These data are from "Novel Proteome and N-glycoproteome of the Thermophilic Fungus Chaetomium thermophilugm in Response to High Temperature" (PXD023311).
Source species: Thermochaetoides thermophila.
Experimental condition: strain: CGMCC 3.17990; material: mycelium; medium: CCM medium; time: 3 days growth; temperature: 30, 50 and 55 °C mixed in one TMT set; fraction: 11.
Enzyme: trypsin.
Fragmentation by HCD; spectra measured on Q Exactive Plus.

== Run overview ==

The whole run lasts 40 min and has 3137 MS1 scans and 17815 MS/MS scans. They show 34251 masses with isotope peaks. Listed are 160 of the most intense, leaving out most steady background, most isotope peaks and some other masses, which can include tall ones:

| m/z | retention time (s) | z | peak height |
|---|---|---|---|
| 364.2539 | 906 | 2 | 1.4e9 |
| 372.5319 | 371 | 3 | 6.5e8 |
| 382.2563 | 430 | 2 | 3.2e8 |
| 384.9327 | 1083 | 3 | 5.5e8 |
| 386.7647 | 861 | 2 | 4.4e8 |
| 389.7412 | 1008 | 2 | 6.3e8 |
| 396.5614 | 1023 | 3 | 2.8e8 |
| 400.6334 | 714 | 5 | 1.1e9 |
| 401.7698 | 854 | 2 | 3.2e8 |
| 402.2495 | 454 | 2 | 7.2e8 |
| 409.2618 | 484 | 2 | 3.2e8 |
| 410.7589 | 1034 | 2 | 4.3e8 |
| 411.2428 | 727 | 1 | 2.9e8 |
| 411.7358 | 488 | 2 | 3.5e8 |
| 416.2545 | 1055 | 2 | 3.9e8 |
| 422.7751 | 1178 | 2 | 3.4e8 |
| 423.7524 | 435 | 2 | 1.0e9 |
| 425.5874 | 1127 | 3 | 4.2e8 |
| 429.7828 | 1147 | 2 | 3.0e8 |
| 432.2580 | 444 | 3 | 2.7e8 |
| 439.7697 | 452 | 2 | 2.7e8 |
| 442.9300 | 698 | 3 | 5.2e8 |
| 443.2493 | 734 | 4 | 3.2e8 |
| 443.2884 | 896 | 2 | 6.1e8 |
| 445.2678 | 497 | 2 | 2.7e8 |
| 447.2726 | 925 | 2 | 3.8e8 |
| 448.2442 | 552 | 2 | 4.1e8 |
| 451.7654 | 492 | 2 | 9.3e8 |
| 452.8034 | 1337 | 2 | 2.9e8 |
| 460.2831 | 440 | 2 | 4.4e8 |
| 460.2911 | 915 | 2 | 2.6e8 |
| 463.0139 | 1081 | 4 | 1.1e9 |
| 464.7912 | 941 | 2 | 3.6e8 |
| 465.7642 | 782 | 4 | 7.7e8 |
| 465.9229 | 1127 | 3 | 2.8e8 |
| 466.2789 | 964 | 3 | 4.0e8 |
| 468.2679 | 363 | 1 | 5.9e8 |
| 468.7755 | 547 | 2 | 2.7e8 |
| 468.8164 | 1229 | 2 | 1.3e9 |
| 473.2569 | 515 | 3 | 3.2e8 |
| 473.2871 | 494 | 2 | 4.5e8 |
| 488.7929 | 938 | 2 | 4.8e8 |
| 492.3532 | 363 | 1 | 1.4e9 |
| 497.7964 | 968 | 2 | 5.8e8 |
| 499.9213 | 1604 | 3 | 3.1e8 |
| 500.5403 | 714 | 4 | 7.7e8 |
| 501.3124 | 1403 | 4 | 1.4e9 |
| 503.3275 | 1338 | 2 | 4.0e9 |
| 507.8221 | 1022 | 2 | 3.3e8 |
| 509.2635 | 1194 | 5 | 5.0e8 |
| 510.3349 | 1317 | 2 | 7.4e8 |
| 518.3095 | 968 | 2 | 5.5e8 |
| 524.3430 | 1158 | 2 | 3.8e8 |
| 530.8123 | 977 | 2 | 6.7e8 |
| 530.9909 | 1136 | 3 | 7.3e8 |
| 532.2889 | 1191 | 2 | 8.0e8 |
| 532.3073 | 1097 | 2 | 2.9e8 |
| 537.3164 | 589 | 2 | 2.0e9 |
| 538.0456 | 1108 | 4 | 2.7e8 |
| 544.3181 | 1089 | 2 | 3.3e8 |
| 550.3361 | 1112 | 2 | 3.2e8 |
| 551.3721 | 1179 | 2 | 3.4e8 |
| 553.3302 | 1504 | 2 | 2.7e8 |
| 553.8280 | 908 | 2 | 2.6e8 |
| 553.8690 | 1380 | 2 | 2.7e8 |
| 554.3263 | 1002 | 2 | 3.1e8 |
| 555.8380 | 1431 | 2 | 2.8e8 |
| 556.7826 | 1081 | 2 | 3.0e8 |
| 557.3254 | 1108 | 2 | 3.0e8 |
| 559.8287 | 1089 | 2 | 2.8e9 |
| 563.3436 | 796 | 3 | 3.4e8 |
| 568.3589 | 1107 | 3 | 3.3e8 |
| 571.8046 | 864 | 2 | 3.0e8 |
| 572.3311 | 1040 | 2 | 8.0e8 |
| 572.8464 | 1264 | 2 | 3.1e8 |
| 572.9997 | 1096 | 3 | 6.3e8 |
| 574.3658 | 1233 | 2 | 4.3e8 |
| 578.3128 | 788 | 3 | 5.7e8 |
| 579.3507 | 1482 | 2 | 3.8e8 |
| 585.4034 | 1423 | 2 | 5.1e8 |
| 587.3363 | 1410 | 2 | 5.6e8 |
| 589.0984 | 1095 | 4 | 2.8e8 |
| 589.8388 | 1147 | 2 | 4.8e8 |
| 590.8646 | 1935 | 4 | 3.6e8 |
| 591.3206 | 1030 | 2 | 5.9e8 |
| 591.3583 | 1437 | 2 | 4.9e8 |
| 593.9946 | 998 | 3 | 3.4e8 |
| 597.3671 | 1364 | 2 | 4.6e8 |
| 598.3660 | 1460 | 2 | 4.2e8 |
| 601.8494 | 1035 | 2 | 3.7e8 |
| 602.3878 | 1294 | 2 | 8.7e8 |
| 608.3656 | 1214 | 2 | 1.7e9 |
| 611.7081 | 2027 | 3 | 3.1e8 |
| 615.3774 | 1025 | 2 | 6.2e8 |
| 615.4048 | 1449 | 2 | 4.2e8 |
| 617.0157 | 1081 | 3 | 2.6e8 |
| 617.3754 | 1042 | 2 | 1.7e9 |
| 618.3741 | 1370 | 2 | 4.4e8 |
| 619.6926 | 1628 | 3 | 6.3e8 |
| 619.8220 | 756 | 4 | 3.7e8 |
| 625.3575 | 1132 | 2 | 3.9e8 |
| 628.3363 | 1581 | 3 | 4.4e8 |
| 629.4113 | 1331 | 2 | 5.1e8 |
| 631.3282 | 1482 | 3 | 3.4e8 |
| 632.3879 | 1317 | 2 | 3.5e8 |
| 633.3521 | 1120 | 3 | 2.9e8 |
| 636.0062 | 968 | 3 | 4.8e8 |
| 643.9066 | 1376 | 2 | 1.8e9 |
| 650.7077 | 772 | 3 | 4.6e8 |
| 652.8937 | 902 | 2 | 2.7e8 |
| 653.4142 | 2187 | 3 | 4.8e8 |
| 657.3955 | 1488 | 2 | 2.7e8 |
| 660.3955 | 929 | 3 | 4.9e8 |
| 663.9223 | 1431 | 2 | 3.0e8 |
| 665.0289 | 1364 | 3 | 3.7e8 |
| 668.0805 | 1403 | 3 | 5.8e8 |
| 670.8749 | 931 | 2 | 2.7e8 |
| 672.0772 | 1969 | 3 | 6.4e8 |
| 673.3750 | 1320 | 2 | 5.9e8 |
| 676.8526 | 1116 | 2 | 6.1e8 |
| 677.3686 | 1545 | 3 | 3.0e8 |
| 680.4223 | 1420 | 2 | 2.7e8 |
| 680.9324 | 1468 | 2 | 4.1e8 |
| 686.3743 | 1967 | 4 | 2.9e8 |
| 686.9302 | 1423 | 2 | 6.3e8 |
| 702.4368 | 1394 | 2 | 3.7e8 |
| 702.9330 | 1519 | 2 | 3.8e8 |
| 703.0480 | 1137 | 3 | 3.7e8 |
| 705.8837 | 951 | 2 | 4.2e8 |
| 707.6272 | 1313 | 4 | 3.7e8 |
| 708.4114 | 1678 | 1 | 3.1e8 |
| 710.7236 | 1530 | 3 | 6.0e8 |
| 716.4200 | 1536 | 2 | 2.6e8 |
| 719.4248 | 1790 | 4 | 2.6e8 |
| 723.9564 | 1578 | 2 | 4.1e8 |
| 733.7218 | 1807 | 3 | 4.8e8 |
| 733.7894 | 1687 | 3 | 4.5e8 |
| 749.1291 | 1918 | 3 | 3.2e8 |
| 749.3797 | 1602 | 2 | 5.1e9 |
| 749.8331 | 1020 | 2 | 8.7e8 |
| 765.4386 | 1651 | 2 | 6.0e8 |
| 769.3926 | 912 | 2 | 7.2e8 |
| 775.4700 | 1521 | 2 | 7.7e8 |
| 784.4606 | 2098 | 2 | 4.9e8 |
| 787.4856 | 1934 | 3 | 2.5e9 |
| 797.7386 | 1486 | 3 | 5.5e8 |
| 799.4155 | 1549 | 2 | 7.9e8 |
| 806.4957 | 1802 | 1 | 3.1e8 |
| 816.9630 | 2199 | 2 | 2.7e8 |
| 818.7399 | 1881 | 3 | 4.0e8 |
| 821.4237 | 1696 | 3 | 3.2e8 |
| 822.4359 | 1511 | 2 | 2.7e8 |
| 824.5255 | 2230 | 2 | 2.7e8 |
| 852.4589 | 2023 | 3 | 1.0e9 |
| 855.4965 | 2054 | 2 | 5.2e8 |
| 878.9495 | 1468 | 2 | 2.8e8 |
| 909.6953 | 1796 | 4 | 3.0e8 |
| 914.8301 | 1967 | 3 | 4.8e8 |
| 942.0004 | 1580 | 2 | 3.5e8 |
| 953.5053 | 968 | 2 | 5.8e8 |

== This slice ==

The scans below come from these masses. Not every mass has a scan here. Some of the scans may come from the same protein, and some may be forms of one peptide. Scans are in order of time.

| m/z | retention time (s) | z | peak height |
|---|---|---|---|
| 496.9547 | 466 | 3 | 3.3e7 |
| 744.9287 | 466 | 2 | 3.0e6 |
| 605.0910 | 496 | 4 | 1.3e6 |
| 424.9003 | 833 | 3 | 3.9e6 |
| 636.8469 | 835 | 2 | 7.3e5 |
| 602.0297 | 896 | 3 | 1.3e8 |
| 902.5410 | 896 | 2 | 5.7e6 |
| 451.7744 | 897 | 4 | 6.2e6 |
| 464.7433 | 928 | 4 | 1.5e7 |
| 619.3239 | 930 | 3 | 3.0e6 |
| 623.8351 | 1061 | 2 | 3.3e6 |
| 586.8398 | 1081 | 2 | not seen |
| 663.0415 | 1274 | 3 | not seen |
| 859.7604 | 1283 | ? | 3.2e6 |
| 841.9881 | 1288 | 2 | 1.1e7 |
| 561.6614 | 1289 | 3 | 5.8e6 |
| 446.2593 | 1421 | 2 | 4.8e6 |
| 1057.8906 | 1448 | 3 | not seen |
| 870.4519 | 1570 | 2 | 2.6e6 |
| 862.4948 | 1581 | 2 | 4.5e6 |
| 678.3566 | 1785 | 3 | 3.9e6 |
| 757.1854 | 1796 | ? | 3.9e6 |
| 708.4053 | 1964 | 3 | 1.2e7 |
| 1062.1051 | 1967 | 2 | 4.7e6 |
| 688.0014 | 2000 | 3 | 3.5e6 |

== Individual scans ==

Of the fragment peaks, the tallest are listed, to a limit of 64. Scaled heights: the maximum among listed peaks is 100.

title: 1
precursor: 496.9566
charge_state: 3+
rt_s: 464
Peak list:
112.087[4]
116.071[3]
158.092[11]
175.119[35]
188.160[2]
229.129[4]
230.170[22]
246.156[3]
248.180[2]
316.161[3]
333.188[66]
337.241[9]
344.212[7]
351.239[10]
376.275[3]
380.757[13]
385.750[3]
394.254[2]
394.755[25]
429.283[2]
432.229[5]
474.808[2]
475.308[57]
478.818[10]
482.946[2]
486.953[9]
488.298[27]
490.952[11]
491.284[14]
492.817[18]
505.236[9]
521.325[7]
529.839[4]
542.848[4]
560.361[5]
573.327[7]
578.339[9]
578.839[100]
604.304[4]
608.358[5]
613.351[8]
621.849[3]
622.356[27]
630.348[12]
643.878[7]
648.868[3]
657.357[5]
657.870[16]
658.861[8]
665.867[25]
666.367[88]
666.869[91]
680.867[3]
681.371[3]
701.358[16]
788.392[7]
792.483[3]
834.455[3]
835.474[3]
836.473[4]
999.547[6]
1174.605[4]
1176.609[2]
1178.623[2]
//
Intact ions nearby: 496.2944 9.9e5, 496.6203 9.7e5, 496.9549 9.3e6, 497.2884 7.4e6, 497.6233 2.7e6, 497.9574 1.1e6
Sequence: (+229.16)-NK(+229.16)SPVGDSAR, probability 99%
Fragment assignments: 112.087 is R-NH3 immonium, 158.092 is y1-NH3, 175.119 is y1, 229.129 is y2-NH3, 230.170 is tag ion, 246.156 is y2, 316.161 is y3-NH3, 333.188 is y3, 344.212 is b1, 351.239 is b2++, 385.750 is b3-H2O++, 394.755 is b3++, 490.952 is prec-H2O+++, 491.284 is prec-NH3+++, 492.817 is b5++, 505.236 is y5, 521.325 is b6++, 573.327 is y9++, 578.839 is b7++, 604.304 is y6, 613.351 is b8-H2O++, 622.356 is b8++, 648.868 is b9-H2O++, 657.870 is b9++, 701.358 is y7, 788.392 is y8

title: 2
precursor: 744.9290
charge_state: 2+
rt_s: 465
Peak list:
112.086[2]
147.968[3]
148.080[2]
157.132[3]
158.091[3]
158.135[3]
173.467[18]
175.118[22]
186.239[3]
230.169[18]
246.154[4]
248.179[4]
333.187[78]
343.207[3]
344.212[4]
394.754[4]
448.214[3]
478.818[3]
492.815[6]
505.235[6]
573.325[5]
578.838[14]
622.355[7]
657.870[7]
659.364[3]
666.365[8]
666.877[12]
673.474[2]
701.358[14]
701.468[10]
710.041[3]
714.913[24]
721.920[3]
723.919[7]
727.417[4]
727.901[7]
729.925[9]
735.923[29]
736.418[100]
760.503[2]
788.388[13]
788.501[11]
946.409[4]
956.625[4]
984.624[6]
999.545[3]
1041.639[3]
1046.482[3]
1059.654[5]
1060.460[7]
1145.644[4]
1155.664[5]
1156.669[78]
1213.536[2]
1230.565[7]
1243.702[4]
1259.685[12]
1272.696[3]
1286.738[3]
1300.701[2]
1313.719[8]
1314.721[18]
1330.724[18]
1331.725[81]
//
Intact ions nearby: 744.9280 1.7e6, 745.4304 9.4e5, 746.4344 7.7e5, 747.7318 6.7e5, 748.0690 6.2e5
Same neutral mass as scan 1, in a different charge state and at about the same time. Recurring here: that scan's b9++, y1, y2, y3, y5, y7, y8 and y9++.
Sequence: (+229.16)-NK(+229.16)SPVGDSAR, probability 99%
Fragment assignments: 112.086 is R-NH3 immonium, 158.091 is y1-NH3, 175.118 is y1, 230.169 is tag ion, 246.154 is y2, 333.187 is y3, 344.212 is b1, 448.214 is y4, 492.815 is b5++, 505.235 is y5, 573.325 is y9++, 578.838 is b7++, 622.355 is b8++, 657.870 is b9++, 673.474 is a2, 701.358 is y7, 701.468 is b2, 735.923 is prec-H2O++, 736.418 is prec-NH3++, 760.503 is a3, 788.388 is y8, 788.501 is b3, 956.625 is a5, 984.624 is b5, 1041.639 is b6, 1145.644 is y9, 1156.669 is b7, 1243.702 is b8

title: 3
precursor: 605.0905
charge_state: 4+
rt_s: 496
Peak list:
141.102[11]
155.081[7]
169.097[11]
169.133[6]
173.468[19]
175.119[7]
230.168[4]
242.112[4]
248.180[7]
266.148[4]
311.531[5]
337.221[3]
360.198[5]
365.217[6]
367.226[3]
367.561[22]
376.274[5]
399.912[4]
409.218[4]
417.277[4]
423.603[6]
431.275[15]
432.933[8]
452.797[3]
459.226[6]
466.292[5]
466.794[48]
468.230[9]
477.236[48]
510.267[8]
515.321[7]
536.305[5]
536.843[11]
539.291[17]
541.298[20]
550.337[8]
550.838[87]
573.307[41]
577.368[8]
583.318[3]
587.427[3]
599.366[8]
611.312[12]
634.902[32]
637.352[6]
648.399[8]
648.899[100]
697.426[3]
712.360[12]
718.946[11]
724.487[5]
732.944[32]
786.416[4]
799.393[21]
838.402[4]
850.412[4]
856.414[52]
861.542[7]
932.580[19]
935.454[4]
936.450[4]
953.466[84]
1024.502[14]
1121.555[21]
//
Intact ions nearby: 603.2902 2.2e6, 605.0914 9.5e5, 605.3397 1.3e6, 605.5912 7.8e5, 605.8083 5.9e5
Sequence: (+229.16)-K(+229.16)HHAPAPVPAPGSTTTYAR, probability 99%
Fragment assignments: 141.102 is int AP-CO, 155.081 is int PG, 169.097 is int AP, 175.119 is y1, 230.168 is tag ion, 242.112 is int PGS, 266.148 is int PAP, 311.531 is b4+++, 365.217 is int PAPV, 367.561 is b6+++, 399.912 is b7+++, 409.218 is y3, 431.275 is b3++, 432.933 is b8+++, 466.794 is b4++, 468.230 is y9-H2O++, 477.236 is y9++, 510.267 is y4, 515.321 is b5++, 550.838 is b6++, 587.427 is b1, 599.366 is b7++, 611.312 is y5, 648.899 is b8++, 697.426 is b9++, 712.360 is y6, 724.487 is b2, 732.944 is b10++, 799.393 is y7, 838.402 is y8-H2O, 856.414 is y8, 861.542 is b3, 932.580 is b4, 935.454 is y9-H2O, 936.450 is y9-H2O isotope, 953.466 is y9, 1024.502 is y10, 1121.555 is y11

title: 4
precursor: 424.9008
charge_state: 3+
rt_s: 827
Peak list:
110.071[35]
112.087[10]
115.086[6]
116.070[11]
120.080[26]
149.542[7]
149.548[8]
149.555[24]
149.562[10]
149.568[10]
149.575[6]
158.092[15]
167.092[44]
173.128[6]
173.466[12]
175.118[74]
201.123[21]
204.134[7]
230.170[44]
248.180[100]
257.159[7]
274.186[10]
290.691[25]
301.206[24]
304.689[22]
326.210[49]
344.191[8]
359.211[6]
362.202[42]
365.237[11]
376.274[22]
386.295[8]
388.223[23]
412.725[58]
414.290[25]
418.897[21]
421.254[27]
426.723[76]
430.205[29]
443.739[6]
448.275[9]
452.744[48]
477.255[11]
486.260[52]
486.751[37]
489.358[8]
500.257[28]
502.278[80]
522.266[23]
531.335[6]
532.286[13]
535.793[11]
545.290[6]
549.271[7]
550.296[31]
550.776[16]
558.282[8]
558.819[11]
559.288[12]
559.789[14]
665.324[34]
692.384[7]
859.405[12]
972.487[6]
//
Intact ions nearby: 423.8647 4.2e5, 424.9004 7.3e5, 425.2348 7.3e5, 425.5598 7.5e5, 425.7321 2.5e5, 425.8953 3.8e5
Sequence: (+229.16)-ALH(+57.02)DEFVR, probability 90%
Fragment assignments: 110.071 is H immonium, 112.087 is R-NH3 immonium, 120.080 is F immonium, 158.092 is y1-NH3, 175.118 is y1, 230.170 is tag ion, 257.159 is y2-NH3, 274.186 is y2, 301.206 is b1, 304.689 is b3++, 362.202 is b4++, 386.295 is a2, 414.290 is b2, 418.897 is prec-H2O+++, 421.254 is y3, 426.723 is b5++, 430.205 is y6++, 486.751 is y7++, 500.257 is b6++, 532.286 is y4-H2O, 550.296 is y4, 665.324 is y5, 859.405 is y6, 972.487 is y7

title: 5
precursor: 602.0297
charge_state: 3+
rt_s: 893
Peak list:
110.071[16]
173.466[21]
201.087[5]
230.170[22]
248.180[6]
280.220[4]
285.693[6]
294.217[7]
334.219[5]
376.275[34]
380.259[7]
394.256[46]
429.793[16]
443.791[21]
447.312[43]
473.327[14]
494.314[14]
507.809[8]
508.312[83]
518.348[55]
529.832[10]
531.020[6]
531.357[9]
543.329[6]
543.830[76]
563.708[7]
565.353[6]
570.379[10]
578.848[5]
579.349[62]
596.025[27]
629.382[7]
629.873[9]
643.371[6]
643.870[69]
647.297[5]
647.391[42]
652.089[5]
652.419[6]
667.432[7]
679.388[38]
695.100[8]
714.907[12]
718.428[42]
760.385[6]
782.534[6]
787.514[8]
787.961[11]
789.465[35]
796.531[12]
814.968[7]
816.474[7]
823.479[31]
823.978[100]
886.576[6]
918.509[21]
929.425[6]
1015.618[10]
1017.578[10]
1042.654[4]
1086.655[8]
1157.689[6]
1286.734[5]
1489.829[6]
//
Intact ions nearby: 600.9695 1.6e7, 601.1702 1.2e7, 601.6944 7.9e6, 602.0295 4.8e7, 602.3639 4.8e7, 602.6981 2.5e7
Sequence: (+229.16)-K(+229.16)AEVEAAEAAK(+229.16), probability 99%
Fragment assignments: 201.087 is int AE, 230.170 is tag ion, 294.217 is b1++, 376.275 is y1, 394.256 is b3++, 443.791 is b4++, 447.312 is y2, 508.312 is b5++, 518.348 is y3, 543.830 is b6++, 579.349 is b7++, 596.025 is prec-H2O+++, 629.382 is y4-H2O, 643.870 is b8++, 647.391 is y4, 679.388 is b9++, 714.907 is b10++, 718.428 is y5, 787.514 is b3, 789.465 is y6, 886.576 is b4, 918.509 is y7, 1015.618 is b5, 1017.578 is y8, 1086.655 is b6, 1157.689 is b7, 1286.734 is b8

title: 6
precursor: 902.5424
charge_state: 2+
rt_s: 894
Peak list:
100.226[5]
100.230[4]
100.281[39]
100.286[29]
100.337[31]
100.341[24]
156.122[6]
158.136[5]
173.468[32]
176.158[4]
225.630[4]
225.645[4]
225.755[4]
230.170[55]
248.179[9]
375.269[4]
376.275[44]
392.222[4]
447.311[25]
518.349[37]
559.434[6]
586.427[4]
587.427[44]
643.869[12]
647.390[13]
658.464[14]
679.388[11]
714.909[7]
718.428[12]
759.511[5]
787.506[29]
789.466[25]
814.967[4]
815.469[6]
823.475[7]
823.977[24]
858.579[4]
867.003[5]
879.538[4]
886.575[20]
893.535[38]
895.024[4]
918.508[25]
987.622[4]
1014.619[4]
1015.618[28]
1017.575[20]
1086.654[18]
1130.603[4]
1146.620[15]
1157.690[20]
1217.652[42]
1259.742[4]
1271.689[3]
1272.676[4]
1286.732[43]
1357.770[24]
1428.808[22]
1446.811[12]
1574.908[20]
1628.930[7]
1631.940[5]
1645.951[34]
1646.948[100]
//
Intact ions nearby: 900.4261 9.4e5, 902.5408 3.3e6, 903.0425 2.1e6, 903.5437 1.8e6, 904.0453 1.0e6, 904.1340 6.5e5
Same neutral mass as scan 5, at another charge and at about the same time. The peaks in common include scan 5's y1, y2, y3, y4, y5, y6, y7 and y8.
Sequence: (+229.16)-K(+229.16)AEVEAAEAAK(+229.16), probability 99%
Fragment assignments: 230.170 is tag ion, 376.275 is y1, 447.311 is y2, 518.349 is y3, 559.434 is a1, 587.427 is b1, 643.869 is b8++, 647.390 is y4, 658.464 is b2, 679.388 is b9++, 714.909 is b10++, 718.428 is y5, 759.511 is a3, 787.506 is b3, 789.466 is y6, 858.579 is a4, 886.575 is b4, 893.535 is prec-H2O++, 918.508 is y7, 987.622 is a5, 1015.618 is b5, 1017.575 is y8, 1086.654 is b6, 1146.620 is y9, 1157.690 is b7, 1217.652 is y10, 1286.732 is b8, 1357.770 is b9, 1428.808 is b10

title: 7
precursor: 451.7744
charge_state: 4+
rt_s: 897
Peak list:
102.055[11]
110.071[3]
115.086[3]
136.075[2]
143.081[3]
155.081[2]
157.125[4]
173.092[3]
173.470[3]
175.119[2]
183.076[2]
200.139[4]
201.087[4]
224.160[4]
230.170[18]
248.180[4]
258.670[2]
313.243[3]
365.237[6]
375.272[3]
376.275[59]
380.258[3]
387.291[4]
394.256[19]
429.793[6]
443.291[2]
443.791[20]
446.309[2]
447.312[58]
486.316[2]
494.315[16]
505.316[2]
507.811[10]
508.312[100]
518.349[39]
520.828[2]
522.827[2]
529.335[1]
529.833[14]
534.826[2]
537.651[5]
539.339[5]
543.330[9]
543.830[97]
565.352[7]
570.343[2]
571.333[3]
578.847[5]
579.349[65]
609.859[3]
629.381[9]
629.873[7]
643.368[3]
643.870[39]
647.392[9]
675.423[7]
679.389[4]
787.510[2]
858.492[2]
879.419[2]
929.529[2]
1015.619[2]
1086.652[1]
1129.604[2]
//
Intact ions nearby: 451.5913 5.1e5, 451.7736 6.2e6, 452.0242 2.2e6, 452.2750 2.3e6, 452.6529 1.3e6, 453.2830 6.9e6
Same neutral mass as scan 5, in a different charge state and at about the same time. Recurring here: scan 5's b6++, b7++, b8++, b9++, y1, y2, y3 and y4.
Sequence: (+229.16)-K(+229.16)AEVEAAEAAK(+229.16), probability 99%
Fragment assignments: 102.055 is E immonium, 115.086 is int AA-CO, 143.081 is int AA, 173.092 is int AE-CO, 183.076 is int AE-H2O, 201.087 is int AE, 224.160 is y2++, 230.170 is tag ion, 376.275 is y1, 394.256 is b3++, 443.791 is b4++, 447.312 is y2, 508.312 is b5++, 518.349 is y3, 534.826 is b6-H2O++, 543.830 is b6++, 570.343 is b7-H2O++, 579.349 is b7++, 629.381 is y4-H2O, 643.870 is b8++, 647.392 is y4, 679.389 is b9++, 787.510 is b3, 1015.619 is b5, 1086.652 is b6

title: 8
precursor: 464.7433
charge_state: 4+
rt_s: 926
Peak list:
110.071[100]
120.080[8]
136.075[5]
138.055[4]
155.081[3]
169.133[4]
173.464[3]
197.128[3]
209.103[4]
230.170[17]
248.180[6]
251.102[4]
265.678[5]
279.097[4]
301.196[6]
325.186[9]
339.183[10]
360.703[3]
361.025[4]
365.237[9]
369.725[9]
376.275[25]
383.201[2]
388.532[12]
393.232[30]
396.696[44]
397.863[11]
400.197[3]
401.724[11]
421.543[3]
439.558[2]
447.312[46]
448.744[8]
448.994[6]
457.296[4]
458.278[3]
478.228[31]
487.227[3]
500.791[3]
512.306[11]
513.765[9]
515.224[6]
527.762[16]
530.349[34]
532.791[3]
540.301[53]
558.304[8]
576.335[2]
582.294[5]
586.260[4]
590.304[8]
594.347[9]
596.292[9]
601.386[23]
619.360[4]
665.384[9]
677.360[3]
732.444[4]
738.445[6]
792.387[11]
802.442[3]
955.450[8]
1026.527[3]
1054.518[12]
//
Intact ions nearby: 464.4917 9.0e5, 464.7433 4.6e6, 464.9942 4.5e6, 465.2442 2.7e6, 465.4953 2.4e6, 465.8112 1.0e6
Sequence: (+229.16)-YFHDYVHAM(+15.99)AK(+229.16), probability 99%
Fragment assignments: 110.071 is H immonium, 120.080 is F immonium, 136.075 is Y immonium, 209.103 is int HA, 230.170 is tag ion, 251.102 is int DY-CO, 279.097 is int DY, 339.183 is b3++, 365.237 is a1, 369.725 is y5-CH4SO++, 376.275 is y1, 393.232 is b1, 396.696 is b4++, 397.863 is b7+++, 400.197 is int YVH, 401.724 is y5++, 421.543 is b8+++, 439.558 is y9+++, 447.312 is y2, 448.744 is prec-CH4SO++++, 448.994 is prec-CH4SO++++ isotope, 478.228 is b5++, 500.791 is y7-CH4SO++, 512.306 is a2, 515.224 is int HDYV, 527.762 is b6++, 530.349 is y3-CH4SO, 532.791 is y7++, 540.301 is b2, 558.304 is y8-CH4SO++, 576.335 is y3-H2O, 590.304 is y8++, 594.347 is y3, 596.292 is b7++, 601.386 is y4-CH4SO, 665.384 is y4, 677.360 is b3, 738.445 is y5-CH4SO, 792.387 is b4, 802.442 is y5, 955.450 is b5, 1026.527 is a6, 1054.518 is b6

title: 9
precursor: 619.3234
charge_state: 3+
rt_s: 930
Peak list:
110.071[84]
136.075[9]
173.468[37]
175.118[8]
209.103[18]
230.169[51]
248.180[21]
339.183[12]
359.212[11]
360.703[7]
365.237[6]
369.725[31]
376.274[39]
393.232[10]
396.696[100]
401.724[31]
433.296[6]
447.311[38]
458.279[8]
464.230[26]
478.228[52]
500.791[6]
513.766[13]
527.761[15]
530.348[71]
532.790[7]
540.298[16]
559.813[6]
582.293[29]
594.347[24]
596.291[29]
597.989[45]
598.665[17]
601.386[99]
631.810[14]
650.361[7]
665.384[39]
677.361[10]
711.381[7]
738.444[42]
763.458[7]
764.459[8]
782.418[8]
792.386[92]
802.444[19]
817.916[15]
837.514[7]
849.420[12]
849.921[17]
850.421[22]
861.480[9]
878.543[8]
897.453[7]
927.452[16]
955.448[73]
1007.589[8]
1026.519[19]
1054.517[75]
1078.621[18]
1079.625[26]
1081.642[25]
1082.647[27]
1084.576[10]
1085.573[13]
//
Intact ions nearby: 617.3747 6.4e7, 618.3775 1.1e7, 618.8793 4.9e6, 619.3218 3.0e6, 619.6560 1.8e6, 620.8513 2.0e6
The same neutral mass as scan 8, in a different charge state and at about the same time. The peaks in common include scan 8's b7++, y1, y2, y3, y4, y5, y5++ and y7++.
Sequence: (+229.16)-YFHDYVHAM(+15.99)AK(+229.16), probability 99%
Fragment assignments: 110.071 is H immonium, 136.075 is Y immonium, 209.103 is int HA, 230.169 is tag ion, 339.183 is b3++, 365.237 is a1, 369.725 is y5-CH4SO++, 376.274 is y1, 393.232 is b1, 396.696 is b4++, 401.724 is y5++, 447.311 is y2, 478.228 is b5++, 500.791 is y7-CH4SO++, 527.761 is b6++, 530.348 is y3-CH4SO, 532.790 is y7++, 540.298 is b2, 594.347 is y3, 596.291 is b7++, 597.989 is prec-CH4SO+++, 601.386 is y4-CH4SO, 631.810 is b8++, 665.384 is y4, 677.361 is b3, 738.444 is y5-CH4SO, 792.386 is b4, 802.444 is y5, 837.514 is y6-CH4SO, 927.452 is a5, 955.448 is b5, 1026.519 is a6, 1054.517 is b6

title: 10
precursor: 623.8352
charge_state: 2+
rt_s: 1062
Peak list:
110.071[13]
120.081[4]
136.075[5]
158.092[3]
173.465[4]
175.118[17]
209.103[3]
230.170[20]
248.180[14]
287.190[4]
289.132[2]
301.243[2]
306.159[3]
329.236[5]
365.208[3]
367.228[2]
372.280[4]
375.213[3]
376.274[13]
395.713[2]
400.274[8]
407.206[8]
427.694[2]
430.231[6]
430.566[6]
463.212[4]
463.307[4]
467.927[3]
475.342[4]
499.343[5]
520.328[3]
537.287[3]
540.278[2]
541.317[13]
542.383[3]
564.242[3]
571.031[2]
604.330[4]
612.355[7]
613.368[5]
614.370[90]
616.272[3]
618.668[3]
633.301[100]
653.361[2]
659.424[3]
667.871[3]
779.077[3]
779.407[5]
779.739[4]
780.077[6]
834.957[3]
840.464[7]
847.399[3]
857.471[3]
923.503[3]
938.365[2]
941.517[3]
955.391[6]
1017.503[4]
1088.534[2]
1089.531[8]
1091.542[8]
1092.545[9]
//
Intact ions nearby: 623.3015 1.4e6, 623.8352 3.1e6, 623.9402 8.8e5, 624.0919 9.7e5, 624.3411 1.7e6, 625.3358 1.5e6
Sequence: (+229.16)-GIVDPETMR, probability 99%
Fragment assignments: 158.092 is y1-NH3, 175.118 is y1, 230.170 is tag ion, 287.190 is b1, 289.132 is y2-NH3, 306.159 is y2, 372.280 is a2, 400.274 is b2, 407.206 is y3, 499.343 is b3, 614.370 is b4, 616.272 is y5-NH3, 633.301 is y5, 840.464 is b6, 847.399 is y7, 923.503 is b7-H2O, 941.517 is b7

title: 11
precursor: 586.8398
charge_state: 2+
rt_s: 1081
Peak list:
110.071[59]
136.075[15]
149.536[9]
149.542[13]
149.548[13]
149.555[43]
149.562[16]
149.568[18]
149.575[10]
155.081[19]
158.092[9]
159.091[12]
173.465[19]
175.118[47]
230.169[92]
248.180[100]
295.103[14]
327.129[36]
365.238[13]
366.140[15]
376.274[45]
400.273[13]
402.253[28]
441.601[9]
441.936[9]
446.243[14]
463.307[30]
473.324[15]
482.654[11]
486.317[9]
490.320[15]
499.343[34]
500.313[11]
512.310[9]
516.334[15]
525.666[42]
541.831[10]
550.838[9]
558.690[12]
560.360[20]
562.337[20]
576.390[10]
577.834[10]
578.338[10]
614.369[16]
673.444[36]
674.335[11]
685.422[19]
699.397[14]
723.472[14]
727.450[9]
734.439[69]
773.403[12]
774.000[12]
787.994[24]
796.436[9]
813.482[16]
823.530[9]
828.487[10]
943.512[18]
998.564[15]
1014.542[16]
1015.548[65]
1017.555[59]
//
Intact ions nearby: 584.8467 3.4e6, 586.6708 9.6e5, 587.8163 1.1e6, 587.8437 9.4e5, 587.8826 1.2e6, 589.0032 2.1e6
Sequence: (+229.16)-GIVWQGQR, probability 70%
Fragment assignments: 158.092 is y1-NH3, 159.091 is W immonium, 175.118 is y1, 230.169 is tag ion, 400.273 is b2, 499.343 is b3, 577.834 is prec-H2O++, 578.338 is prec-H2O++ isotope, 674.335 is y5, 685.422 is b4, 773.403 is y6, 813.482 is b5, 998.564 is b7

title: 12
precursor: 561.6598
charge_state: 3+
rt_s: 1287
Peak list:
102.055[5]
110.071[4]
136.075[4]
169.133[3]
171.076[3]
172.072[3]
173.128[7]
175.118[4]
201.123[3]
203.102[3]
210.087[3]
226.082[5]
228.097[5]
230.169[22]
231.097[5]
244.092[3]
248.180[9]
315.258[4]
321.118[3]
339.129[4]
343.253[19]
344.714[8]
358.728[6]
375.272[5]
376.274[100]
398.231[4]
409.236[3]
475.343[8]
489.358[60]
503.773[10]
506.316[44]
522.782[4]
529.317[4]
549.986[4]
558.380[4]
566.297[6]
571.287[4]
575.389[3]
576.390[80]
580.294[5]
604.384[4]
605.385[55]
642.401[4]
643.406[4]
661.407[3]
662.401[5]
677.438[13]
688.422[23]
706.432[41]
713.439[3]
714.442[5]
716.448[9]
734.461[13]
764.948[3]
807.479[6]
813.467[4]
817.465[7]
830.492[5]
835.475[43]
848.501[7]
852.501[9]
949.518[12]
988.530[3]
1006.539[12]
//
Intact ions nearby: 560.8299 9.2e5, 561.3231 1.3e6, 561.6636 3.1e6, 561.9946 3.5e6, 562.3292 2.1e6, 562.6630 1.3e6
Sequence: (+229.16)-IYVTENGTSLK(+229.16), probability 99%
Fragment assignments: 102.055 is E immonium, 136.075 is Y immonium, 172.072 is int NG, 173.128 is int VT-CO, 201.123 is int VT, 203.102 is int TE-CO, 226.082 is int EN-H2O, 230.169 is tag ion, 231.097 is int TE, 244.092 is int EN, 315.258 is a1, 343.253 is b1, 358.728 is y5-H2O++, 376.274 is y1, 489.358 is y2, 506.316 is b2, 558.380 is y3-H2O, 576.390 is y3, 605.385 is b3, 677.438 is y4, 688.422 is b4-H2O, 706.432 is b4, 716.448 is y5-H2O, 734.461 is y5, 807.479 is a5, 817.465 is b5-H2O, 830.492 is y6-H2O, 835.475 is b5, 848.501 is y6, 949.518 is b6, 988.530 is b7-H2O, 1006.539 is b7

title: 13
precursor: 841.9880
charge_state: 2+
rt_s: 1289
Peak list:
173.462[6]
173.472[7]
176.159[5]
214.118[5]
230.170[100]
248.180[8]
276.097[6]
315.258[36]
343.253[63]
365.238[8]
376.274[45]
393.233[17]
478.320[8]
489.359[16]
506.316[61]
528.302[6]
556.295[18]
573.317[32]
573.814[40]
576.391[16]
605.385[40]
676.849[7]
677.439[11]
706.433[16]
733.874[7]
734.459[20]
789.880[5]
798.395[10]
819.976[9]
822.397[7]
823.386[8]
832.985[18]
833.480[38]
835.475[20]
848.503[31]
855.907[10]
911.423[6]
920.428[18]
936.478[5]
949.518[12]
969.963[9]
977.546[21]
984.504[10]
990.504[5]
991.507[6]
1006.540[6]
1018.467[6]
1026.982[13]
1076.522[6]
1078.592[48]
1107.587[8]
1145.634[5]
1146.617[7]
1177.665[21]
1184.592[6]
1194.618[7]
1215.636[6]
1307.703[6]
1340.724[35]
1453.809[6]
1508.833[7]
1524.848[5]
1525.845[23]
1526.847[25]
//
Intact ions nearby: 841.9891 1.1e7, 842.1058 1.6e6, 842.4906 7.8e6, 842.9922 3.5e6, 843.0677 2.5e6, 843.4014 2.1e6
The same neutral mass as scan 12, in a different charge state and at about the same time. The peaks in common include scan 12's b6, b7, y1, y2, y3, y4, y5 and y6.
Sequence: (+229.16)-IYVTENGTSLK(+229.16), probability 99%
Fragment assignments: 230.170 is tag ion, 315.258 is a1, 343.253 is b1, 376.274 is y1, 478.320 is a2, 489.359 is y2, 506.316 is b2, 576.391 is y3, 605.385 is b3, 677.439 is y4, 706.433 is b4, 734.459 is y5, 832.985 is prec-H2O++, 833.480 is prec-NH3++, 835.475 is b5, 848.503 is y6, 949.518 is b6, 977.546 is y7, 1006.540 is b7, 1078.592 is y8, 1107.587 is b8, 1177.665 is y9, 1194.618 is b9, 1307.703 is b10, 1340.724 is y10

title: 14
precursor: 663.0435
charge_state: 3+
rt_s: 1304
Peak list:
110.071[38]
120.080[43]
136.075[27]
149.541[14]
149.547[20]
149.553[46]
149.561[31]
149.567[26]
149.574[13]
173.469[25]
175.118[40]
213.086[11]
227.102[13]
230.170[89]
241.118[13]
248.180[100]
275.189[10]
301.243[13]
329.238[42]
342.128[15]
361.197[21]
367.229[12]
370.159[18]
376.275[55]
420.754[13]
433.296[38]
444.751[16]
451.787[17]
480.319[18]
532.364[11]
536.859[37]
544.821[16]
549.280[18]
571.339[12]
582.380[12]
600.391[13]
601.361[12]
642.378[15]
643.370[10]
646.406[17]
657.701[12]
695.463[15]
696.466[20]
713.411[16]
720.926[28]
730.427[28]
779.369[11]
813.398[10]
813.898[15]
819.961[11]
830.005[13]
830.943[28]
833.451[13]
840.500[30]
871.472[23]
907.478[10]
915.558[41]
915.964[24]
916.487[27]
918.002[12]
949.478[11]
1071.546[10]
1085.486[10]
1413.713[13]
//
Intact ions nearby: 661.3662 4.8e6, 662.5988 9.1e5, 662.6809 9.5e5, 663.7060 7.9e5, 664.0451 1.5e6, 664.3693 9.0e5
Sequence: not identified

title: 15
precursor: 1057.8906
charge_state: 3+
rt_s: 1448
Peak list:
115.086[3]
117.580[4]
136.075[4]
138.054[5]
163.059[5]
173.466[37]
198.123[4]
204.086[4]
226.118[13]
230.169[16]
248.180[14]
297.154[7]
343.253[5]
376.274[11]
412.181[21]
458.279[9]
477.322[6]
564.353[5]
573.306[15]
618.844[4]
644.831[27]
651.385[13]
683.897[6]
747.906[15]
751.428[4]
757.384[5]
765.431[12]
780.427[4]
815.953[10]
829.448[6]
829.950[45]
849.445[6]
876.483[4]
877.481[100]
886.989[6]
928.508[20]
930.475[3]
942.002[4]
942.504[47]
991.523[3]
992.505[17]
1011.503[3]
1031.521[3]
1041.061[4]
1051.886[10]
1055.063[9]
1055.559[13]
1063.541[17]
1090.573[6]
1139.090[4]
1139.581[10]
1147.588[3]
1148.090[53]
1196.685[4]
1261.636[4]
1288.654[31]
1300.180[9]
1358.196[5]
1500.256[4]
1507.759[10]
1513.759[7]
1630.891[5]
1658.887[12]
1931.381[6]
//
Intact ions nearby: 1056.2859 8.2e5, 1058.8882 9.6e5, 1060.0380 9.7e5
Sequence: (+229.16)-LDDSARPVLGLYEPQPQADPESSTK(+229.16), probability 99%
Fragment assignments: 136.075 is Y immonium, 198.123 is int PQ-CO, 226.118 is int PQ, 230.169 is tag ion, 297.154 is int PQA, 343.253 is b1, 376.274 is y1, 412.181 is int PQAD, 458.279 is b2, 477.322 is y2, 564.353 is y3, 573.306 is b3, 618.844 is b10-NH3++, 644.831 is y10++, 651.385 is y4, 683.897 is b11++, 757.384 is y12++, 765.431 is b12++, 780.427 is y5, 829.950 is b13++, 877.481 is y6, 942.504 is b15++, 992.505 is y7, 1051.886 is prec-H2O+++, 1055.063 is b17++, 1055.559 is b17++ isotope, 1063.541 is y8, 1090.573 is b18++, 1139.090 is b19-H2O++, 1139.581 is b19-NH3++, 1148.090 is b19++, 1196.685 is b9, 1288.654 is y10, 1300.180 is y22++, 1513.759 is y12, 1630.891 is a13, 1658.887 is b13

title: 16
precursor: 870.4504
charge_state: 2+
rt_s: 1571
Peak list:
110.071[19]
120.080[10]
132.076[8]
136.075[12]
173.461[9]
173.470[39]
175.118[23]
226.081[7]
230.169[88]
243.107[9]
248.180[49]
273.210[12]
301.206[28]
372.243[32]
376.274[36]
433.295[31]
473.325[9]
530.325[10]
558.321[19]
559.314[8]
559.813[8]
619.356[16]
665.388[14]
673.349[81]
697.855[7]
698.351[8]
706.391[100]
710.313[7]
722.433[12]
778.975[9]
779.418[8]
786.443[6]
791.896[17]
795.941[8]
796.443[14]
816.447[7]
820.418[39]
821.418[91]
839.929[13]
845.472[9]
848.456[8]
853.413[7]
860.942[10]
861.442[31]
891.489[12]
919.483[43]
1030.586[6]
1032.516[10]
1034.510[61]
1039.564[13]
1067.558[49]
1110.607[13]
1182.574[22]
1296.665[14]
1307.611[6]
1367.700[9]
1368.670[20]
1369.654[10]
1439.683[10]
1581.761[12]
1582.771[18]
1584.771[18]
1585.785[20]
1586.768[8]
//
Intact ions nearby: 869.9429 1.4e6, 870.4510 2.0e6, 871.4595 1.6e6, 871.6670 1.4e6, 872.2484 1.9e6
Sequence: (+229.16)-AAWDFVN(+0.98)SGEGK(+229.16), probability 99%
Fragment assignments: 120.080 is F immonium, 230.169 is tag ion, 273.210 is a1, 301.206 is b1, 372.243 is b2, 376.274 is y1, 433.295 is y2, 530.325 is a3, 558.321 is b3, 619.356 is y4, 673.349 is b4, 706.391 is y5, 820.418 is b5, 821.418 is y6, 861.442 is prec-H2O++, 891.489 is a6, 919.483 is b6, 1034.510 is b7, 1067.558 is y8, 1182.574 is y9, 1307.611 is b10, 1368.670 is y10, 1439.683 is y11

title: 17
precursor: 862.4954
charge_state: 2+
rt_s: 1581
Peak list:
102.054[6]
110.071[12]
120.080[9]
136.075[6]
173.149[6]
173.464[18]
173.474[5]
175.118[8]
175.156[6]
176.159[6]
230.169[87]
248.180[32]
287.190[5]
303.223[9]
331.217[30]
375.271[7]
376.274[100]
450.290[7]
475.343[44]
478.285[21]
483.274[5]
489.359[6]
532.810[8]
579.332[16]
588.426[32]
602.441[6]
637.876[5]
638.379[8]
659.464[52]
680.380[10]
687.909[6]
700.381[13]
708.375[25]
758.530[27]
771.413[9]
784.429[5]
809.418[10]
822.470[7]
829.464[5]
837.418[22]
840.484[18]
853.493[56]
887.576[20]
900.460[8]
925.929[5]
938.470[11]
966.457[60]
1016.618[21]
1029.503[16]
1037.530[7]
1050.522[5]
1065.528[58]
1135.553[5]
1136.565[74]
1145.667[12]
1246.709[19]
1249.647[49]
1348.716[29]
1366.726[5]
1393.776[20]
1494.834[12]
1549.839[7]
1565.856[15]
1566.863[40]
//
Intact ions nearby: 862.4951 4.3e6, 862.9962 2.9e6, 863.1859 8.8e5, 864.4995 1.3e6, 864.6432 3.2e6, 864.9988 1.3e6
Sequence: (+229.16)-TFTEEEVALVK(+229.16), probability 99%
Fragment assignments: 102.054 is E immonium, 120.080 is F immonium, 230.169 is tag ion, 303.223 is a1, 331.217 is b1, 376.274 is y1, 450.290 is a2, 475.343 is y2, 478.285 is b2, 579.332 is b3, 588.426 is y3, 659.464 is y4, 680.380 is a4, 708.375 is b4, 758.530 is y5, 809.418 is a5, 837.418 is b5, 853.493 is prec-H2O++, 887.576 is y6, 938.470 is a6, 966.457 is b6, 1016.618 is y7, 1037.530 is a7, 1065.528 is b7, 1136.565 is b8, 1145.667 is y8, 1246.709 is y9, 1249.647 is b9, 1348.716 is b10, 1393.776 is y10

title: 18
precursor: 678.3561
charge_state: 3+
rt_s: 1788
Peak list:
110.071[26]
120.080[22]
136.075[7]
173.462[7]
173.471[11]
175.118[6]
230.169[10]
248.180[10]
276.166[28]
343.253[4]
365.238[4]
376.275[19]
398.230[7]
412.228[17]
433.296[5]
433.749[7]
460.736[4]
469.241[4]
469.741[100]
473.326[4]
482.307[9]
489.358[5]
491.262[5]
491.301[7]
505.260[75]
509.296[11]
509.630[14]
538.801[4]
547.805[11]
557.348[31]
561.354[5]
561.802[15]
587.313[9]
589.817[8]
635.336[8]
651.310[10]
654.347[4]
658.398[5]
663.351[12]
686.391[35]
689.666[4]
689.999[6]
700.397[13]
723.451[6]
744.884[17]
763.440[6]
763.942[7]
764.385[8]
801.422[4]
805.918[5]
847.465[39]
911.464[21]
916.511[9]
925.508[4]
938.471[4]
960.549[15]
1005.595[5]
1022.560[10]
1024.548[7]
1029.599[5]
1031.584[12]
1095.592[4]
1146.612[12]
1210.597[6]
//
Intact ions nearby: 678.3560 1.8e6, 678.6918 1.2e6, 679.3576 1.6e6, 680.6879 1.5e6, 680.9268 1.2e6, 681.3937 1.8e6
Sequence: (+229.16)-LVDEHDAIFLLM(+15.99)DTR, probability 99%
Fragment assignments: 110.071 is H immonium, 120.080 is F immonium, 175.118 is y1, 230.169 is tag ion, 276.166 is y2, 343.253 is b1, 412.228 is b5++, 460.736 is b6-H2O++, 469.741 is b6++, 505.260 is b7++, 557.348 is b3, 561.802 is b8++, 587.313 is y5-CH4SO, 635.336 is b9++, 651.310 is y5, 658.398 is a4, 686.391 is b4, 700.397 is y6-CH4SO, 847.465 is y7-CH4SO, 911.464 is y7, 938.471 is b6, 960.549 is y8-CH4SO, 1024.548 is y8, 1031.584 is y9-CH4SO, 1095.592 is y9, 1146.612 is y10-CH4SO

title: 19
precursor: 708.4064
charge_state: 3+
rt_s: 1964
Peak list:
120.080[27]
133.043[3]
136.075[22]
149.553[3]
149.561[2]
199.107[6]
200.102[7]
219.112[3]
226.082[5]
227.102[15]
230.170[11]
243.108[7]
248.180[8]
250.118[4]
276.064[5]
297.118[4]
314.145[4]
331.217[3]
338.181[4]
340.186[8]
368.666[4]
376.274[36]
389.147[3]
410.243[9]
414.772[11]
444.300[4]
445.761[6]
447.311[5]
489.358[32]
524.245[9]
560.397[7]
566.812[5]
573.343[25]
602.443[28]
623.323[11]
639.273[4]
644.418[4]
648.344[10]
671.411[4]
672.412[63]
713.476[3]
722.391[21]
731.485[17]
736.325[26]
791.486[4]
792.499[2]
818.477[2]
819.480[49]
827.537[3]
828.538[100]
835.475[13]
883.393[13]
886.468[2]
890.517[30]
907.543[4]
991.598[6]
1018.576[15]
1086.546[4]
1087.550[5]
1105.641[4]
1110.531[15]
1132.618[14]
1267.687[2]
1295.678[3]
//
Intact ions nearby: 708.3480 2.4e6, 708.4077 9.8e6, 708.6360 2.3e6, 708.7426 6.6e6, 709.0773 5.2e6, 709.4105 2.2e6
Sequence: (+229.16)-TIEVFAQNYPELLK(+229.16), probability 99%
Fragment assignments: 120.080 is F immonium, 136.075 is Y immonium, 199.107 is int PE-CO, 200.102 is int AQ, 219.112 is int FA, 227.102 is int PE, 230.170 is tag ion, 243.108 is int QN, 314.145 is int AQN, 331.217 is b1, 340.186 is int PEL, 376.274 is y1, 414.772 is y5++, 444.300 is b2, 489.358 is y2, 573.343 is b3, 602.443 is y3, 644.418 is a4, 672.412 is b4, 713.476 is y4-H2O, 731.485 is y4, 791.486 is a5, 819.480 is b5, 828.538 is y5, 890.517 is b6, 991.598 is y6, 1018.576 is b7, 1105.641 is y7, 1132.618 is b8, 1267.687 is a9, 1295.678 is b9

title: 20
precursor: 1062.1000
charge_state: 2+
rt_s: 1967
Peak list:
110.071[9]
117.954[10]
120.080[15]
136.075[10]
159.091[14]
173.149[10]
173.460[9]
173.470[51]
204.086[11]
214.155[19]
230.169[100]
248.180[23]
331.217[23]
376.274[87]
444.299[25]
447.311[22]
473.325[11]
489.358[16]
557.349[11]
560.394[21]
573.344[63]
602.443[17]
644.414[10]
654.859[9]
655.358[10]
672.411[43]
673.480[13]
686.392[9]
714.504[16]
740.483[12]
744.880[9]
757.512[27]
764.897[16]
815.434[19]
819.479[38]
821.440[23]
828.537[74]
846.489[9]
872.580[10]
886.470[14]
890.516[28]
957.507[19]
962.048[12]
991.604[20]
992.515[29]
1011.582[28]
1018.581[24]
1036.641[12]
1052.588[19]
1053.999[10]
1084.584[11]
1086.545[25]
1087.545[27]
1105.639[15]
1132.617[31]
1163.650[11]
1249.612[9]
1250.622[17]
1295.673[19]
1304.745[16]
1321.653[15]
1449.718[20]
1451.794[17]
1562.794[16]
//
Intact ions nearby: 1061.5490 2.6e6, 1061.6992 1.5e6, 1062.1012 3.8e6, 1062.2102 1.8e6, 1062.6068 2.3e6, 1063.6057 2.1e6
Same neutral mass as scan 19, at another charge and at about the same time. Shared peaks include that scan's b8, b9, y1, y2, y3, y5, y6 and y7.
Sequence: (+229.16)-TIEVFAQNYPELLK(+229.16), probability 90%
Fragment assignments: 120.080 is F immonium, 136.075 is Y immonium, 230.169 is tag ion, 331.217 is b1, 376.274 is y1, 444.299 is b2, 489.358 is y2, 573.344 is b3, 602.443 is y3, 644.414 is a4, 672.411 is b4, 819.479 is b5, 828.537 is y5, 890.516 is b6, 991.604 is y6, 1018.581 is b7, 1105.639 is y7, 1132.617 is b8, 1295.673 is b9, 1304.745 is y9, 1451.794 is y10

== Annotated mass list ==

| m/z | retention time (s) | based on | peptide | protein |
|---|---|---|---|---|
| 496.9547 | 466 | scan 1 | (+229.16)-NK(+229.16)SPVGDSAR | beta-glucosidase (G0SHK8) |
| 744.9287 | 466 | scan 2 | (+229.16)-NK(+229.16)SPVGDSAR | beta-glucosidase (G0SHK8) |
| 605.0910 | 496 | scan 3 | (+229.16)-K(+229.16)HHAPAPVPAPGSTTTYAR | Ubiquitin-like modifier-activating enzyme ATG7 (G0SDM2) |
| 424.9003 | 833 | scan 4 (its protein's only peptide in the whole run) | (+229.16)-ALH(+57.02)DEFVR | Succinate--CoA ligase [ADP-forming] subunit alpha, mitochondrial (G0SH58) (rests on one peptide) |
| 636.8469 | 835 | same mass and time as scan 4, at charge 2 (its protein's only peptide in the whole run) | (+229.16)-ALH(+57.02)DEFVR | Succinate--CoA ligase [ADP-forming] subunit alpha, mitochondrial (G0SH58) (rests on one peptide) |
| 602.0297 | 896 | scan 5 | (+229.16)-K(+229.16)AEVEAAEAAK(+229.16) | beta-glucosidase (G0SHK8) |
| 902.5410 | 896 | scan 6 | (+229.16)-K(+229.16)AEVEAAEAAK(+229.16) | beta-glucosidase (G0SHK8) |
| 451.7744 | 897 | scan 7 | (+229.16)-K(+229.16)AEVEAAEAAK(+229.16) | beta-glucosidase (G0SHK8) |
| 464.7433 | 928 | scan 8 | (+229.16)-YFHDYVHAM(+15.99)AK(+229.16) | beta-glucosidase (G0SHK8) |
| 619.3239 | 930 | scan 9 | (+229.16)-YFHDYVHAM(+15.99)AK(+229.16) | beta-glucosidase (G0SHK8) |
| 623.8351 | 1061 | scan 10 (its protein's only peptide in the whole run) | (+229.16)-GIVDPETMR | MED17 (rests on one peptide) |
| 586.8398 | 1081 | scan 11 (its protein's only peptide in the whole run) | (+229.16)-GIVWQGQR (uncertain) | Uncharacterized protein (G0SCT7), if the peptide is right (rests on one peptide) |
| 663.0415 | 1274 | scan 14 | unknown | - |
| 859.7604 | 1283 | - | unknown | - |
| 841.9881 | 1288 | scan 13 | (+229.16)-IYVTENGTSLK(+229.16) | beta-glucosidase (G0SHK8) |
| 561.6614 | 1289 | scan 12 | (+229.16)-IYVTENGTSLK(+229.16) | beta-glucosidase (G0SHK8) |
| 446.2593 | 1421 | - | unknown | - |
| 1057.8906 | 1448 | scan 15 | (+229.16)-LDDSARPVLGLYEPQPQADPESSTK(+229.16) | Ubiquitin-like modifier-activating enzyme ATG7 (G0SDM2) |
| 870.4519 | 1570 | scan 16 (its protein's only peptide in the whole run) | (+229.16)-AAWDFVN(+0.98)SGEGK(+229.16) | Cinnamyl-alcohol dehydrogenase-like protein (G0RZ36) (rests on one peptide) |
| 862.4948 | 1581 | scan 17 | (+229.16)-TFTEEEVALVK(+229.16) | beta-glucosidase (G0SHK8) |
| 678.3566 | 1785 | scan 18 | (+229.16)-LVDEHDAIFLLM(+15.99)DTR | Ubiquitin-like modifier-activating enzyme ATG7 (G0SDM2) |
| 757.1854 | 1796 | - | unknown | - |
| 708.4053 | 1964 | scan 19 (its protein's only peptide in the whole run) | (+229.16)-TIEVFAQNYPELLK(+229.16) | Phosphatidylinositol transfer protein SFH5 (G0RXV4) (rests on one peptide) |
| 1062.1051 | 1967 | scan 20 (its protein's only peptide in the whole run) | (+229.16)-TIEVFAQNYPELLK(+229.16) | Phosphatidylinositol transfer protein SFH5 (G0RXV4) (rests on one peptide) |
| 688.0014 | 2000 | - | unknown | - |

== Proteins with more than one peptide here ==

- Scans 1, 2, 5, 6, 7, 8, 9, 12, 13 and 17: 5 peptides of beta-glucosidase (CTHT_0070390, G0SHK8, Chaetomium thermophilum). These scans cover residues 189-198, 287-297, 373-383, 402-412 and 475-485 of its 500 residues.
- Scans 3, 15 and 18: 3 peptides of Ubiquitin-like modifier-activating enzyme ATG7 (CTHT_0052280, G0SDM2, Chaetomium thermophilum). These scans cover residues 31-55, 468-482 and 578-596 of its 699 residues.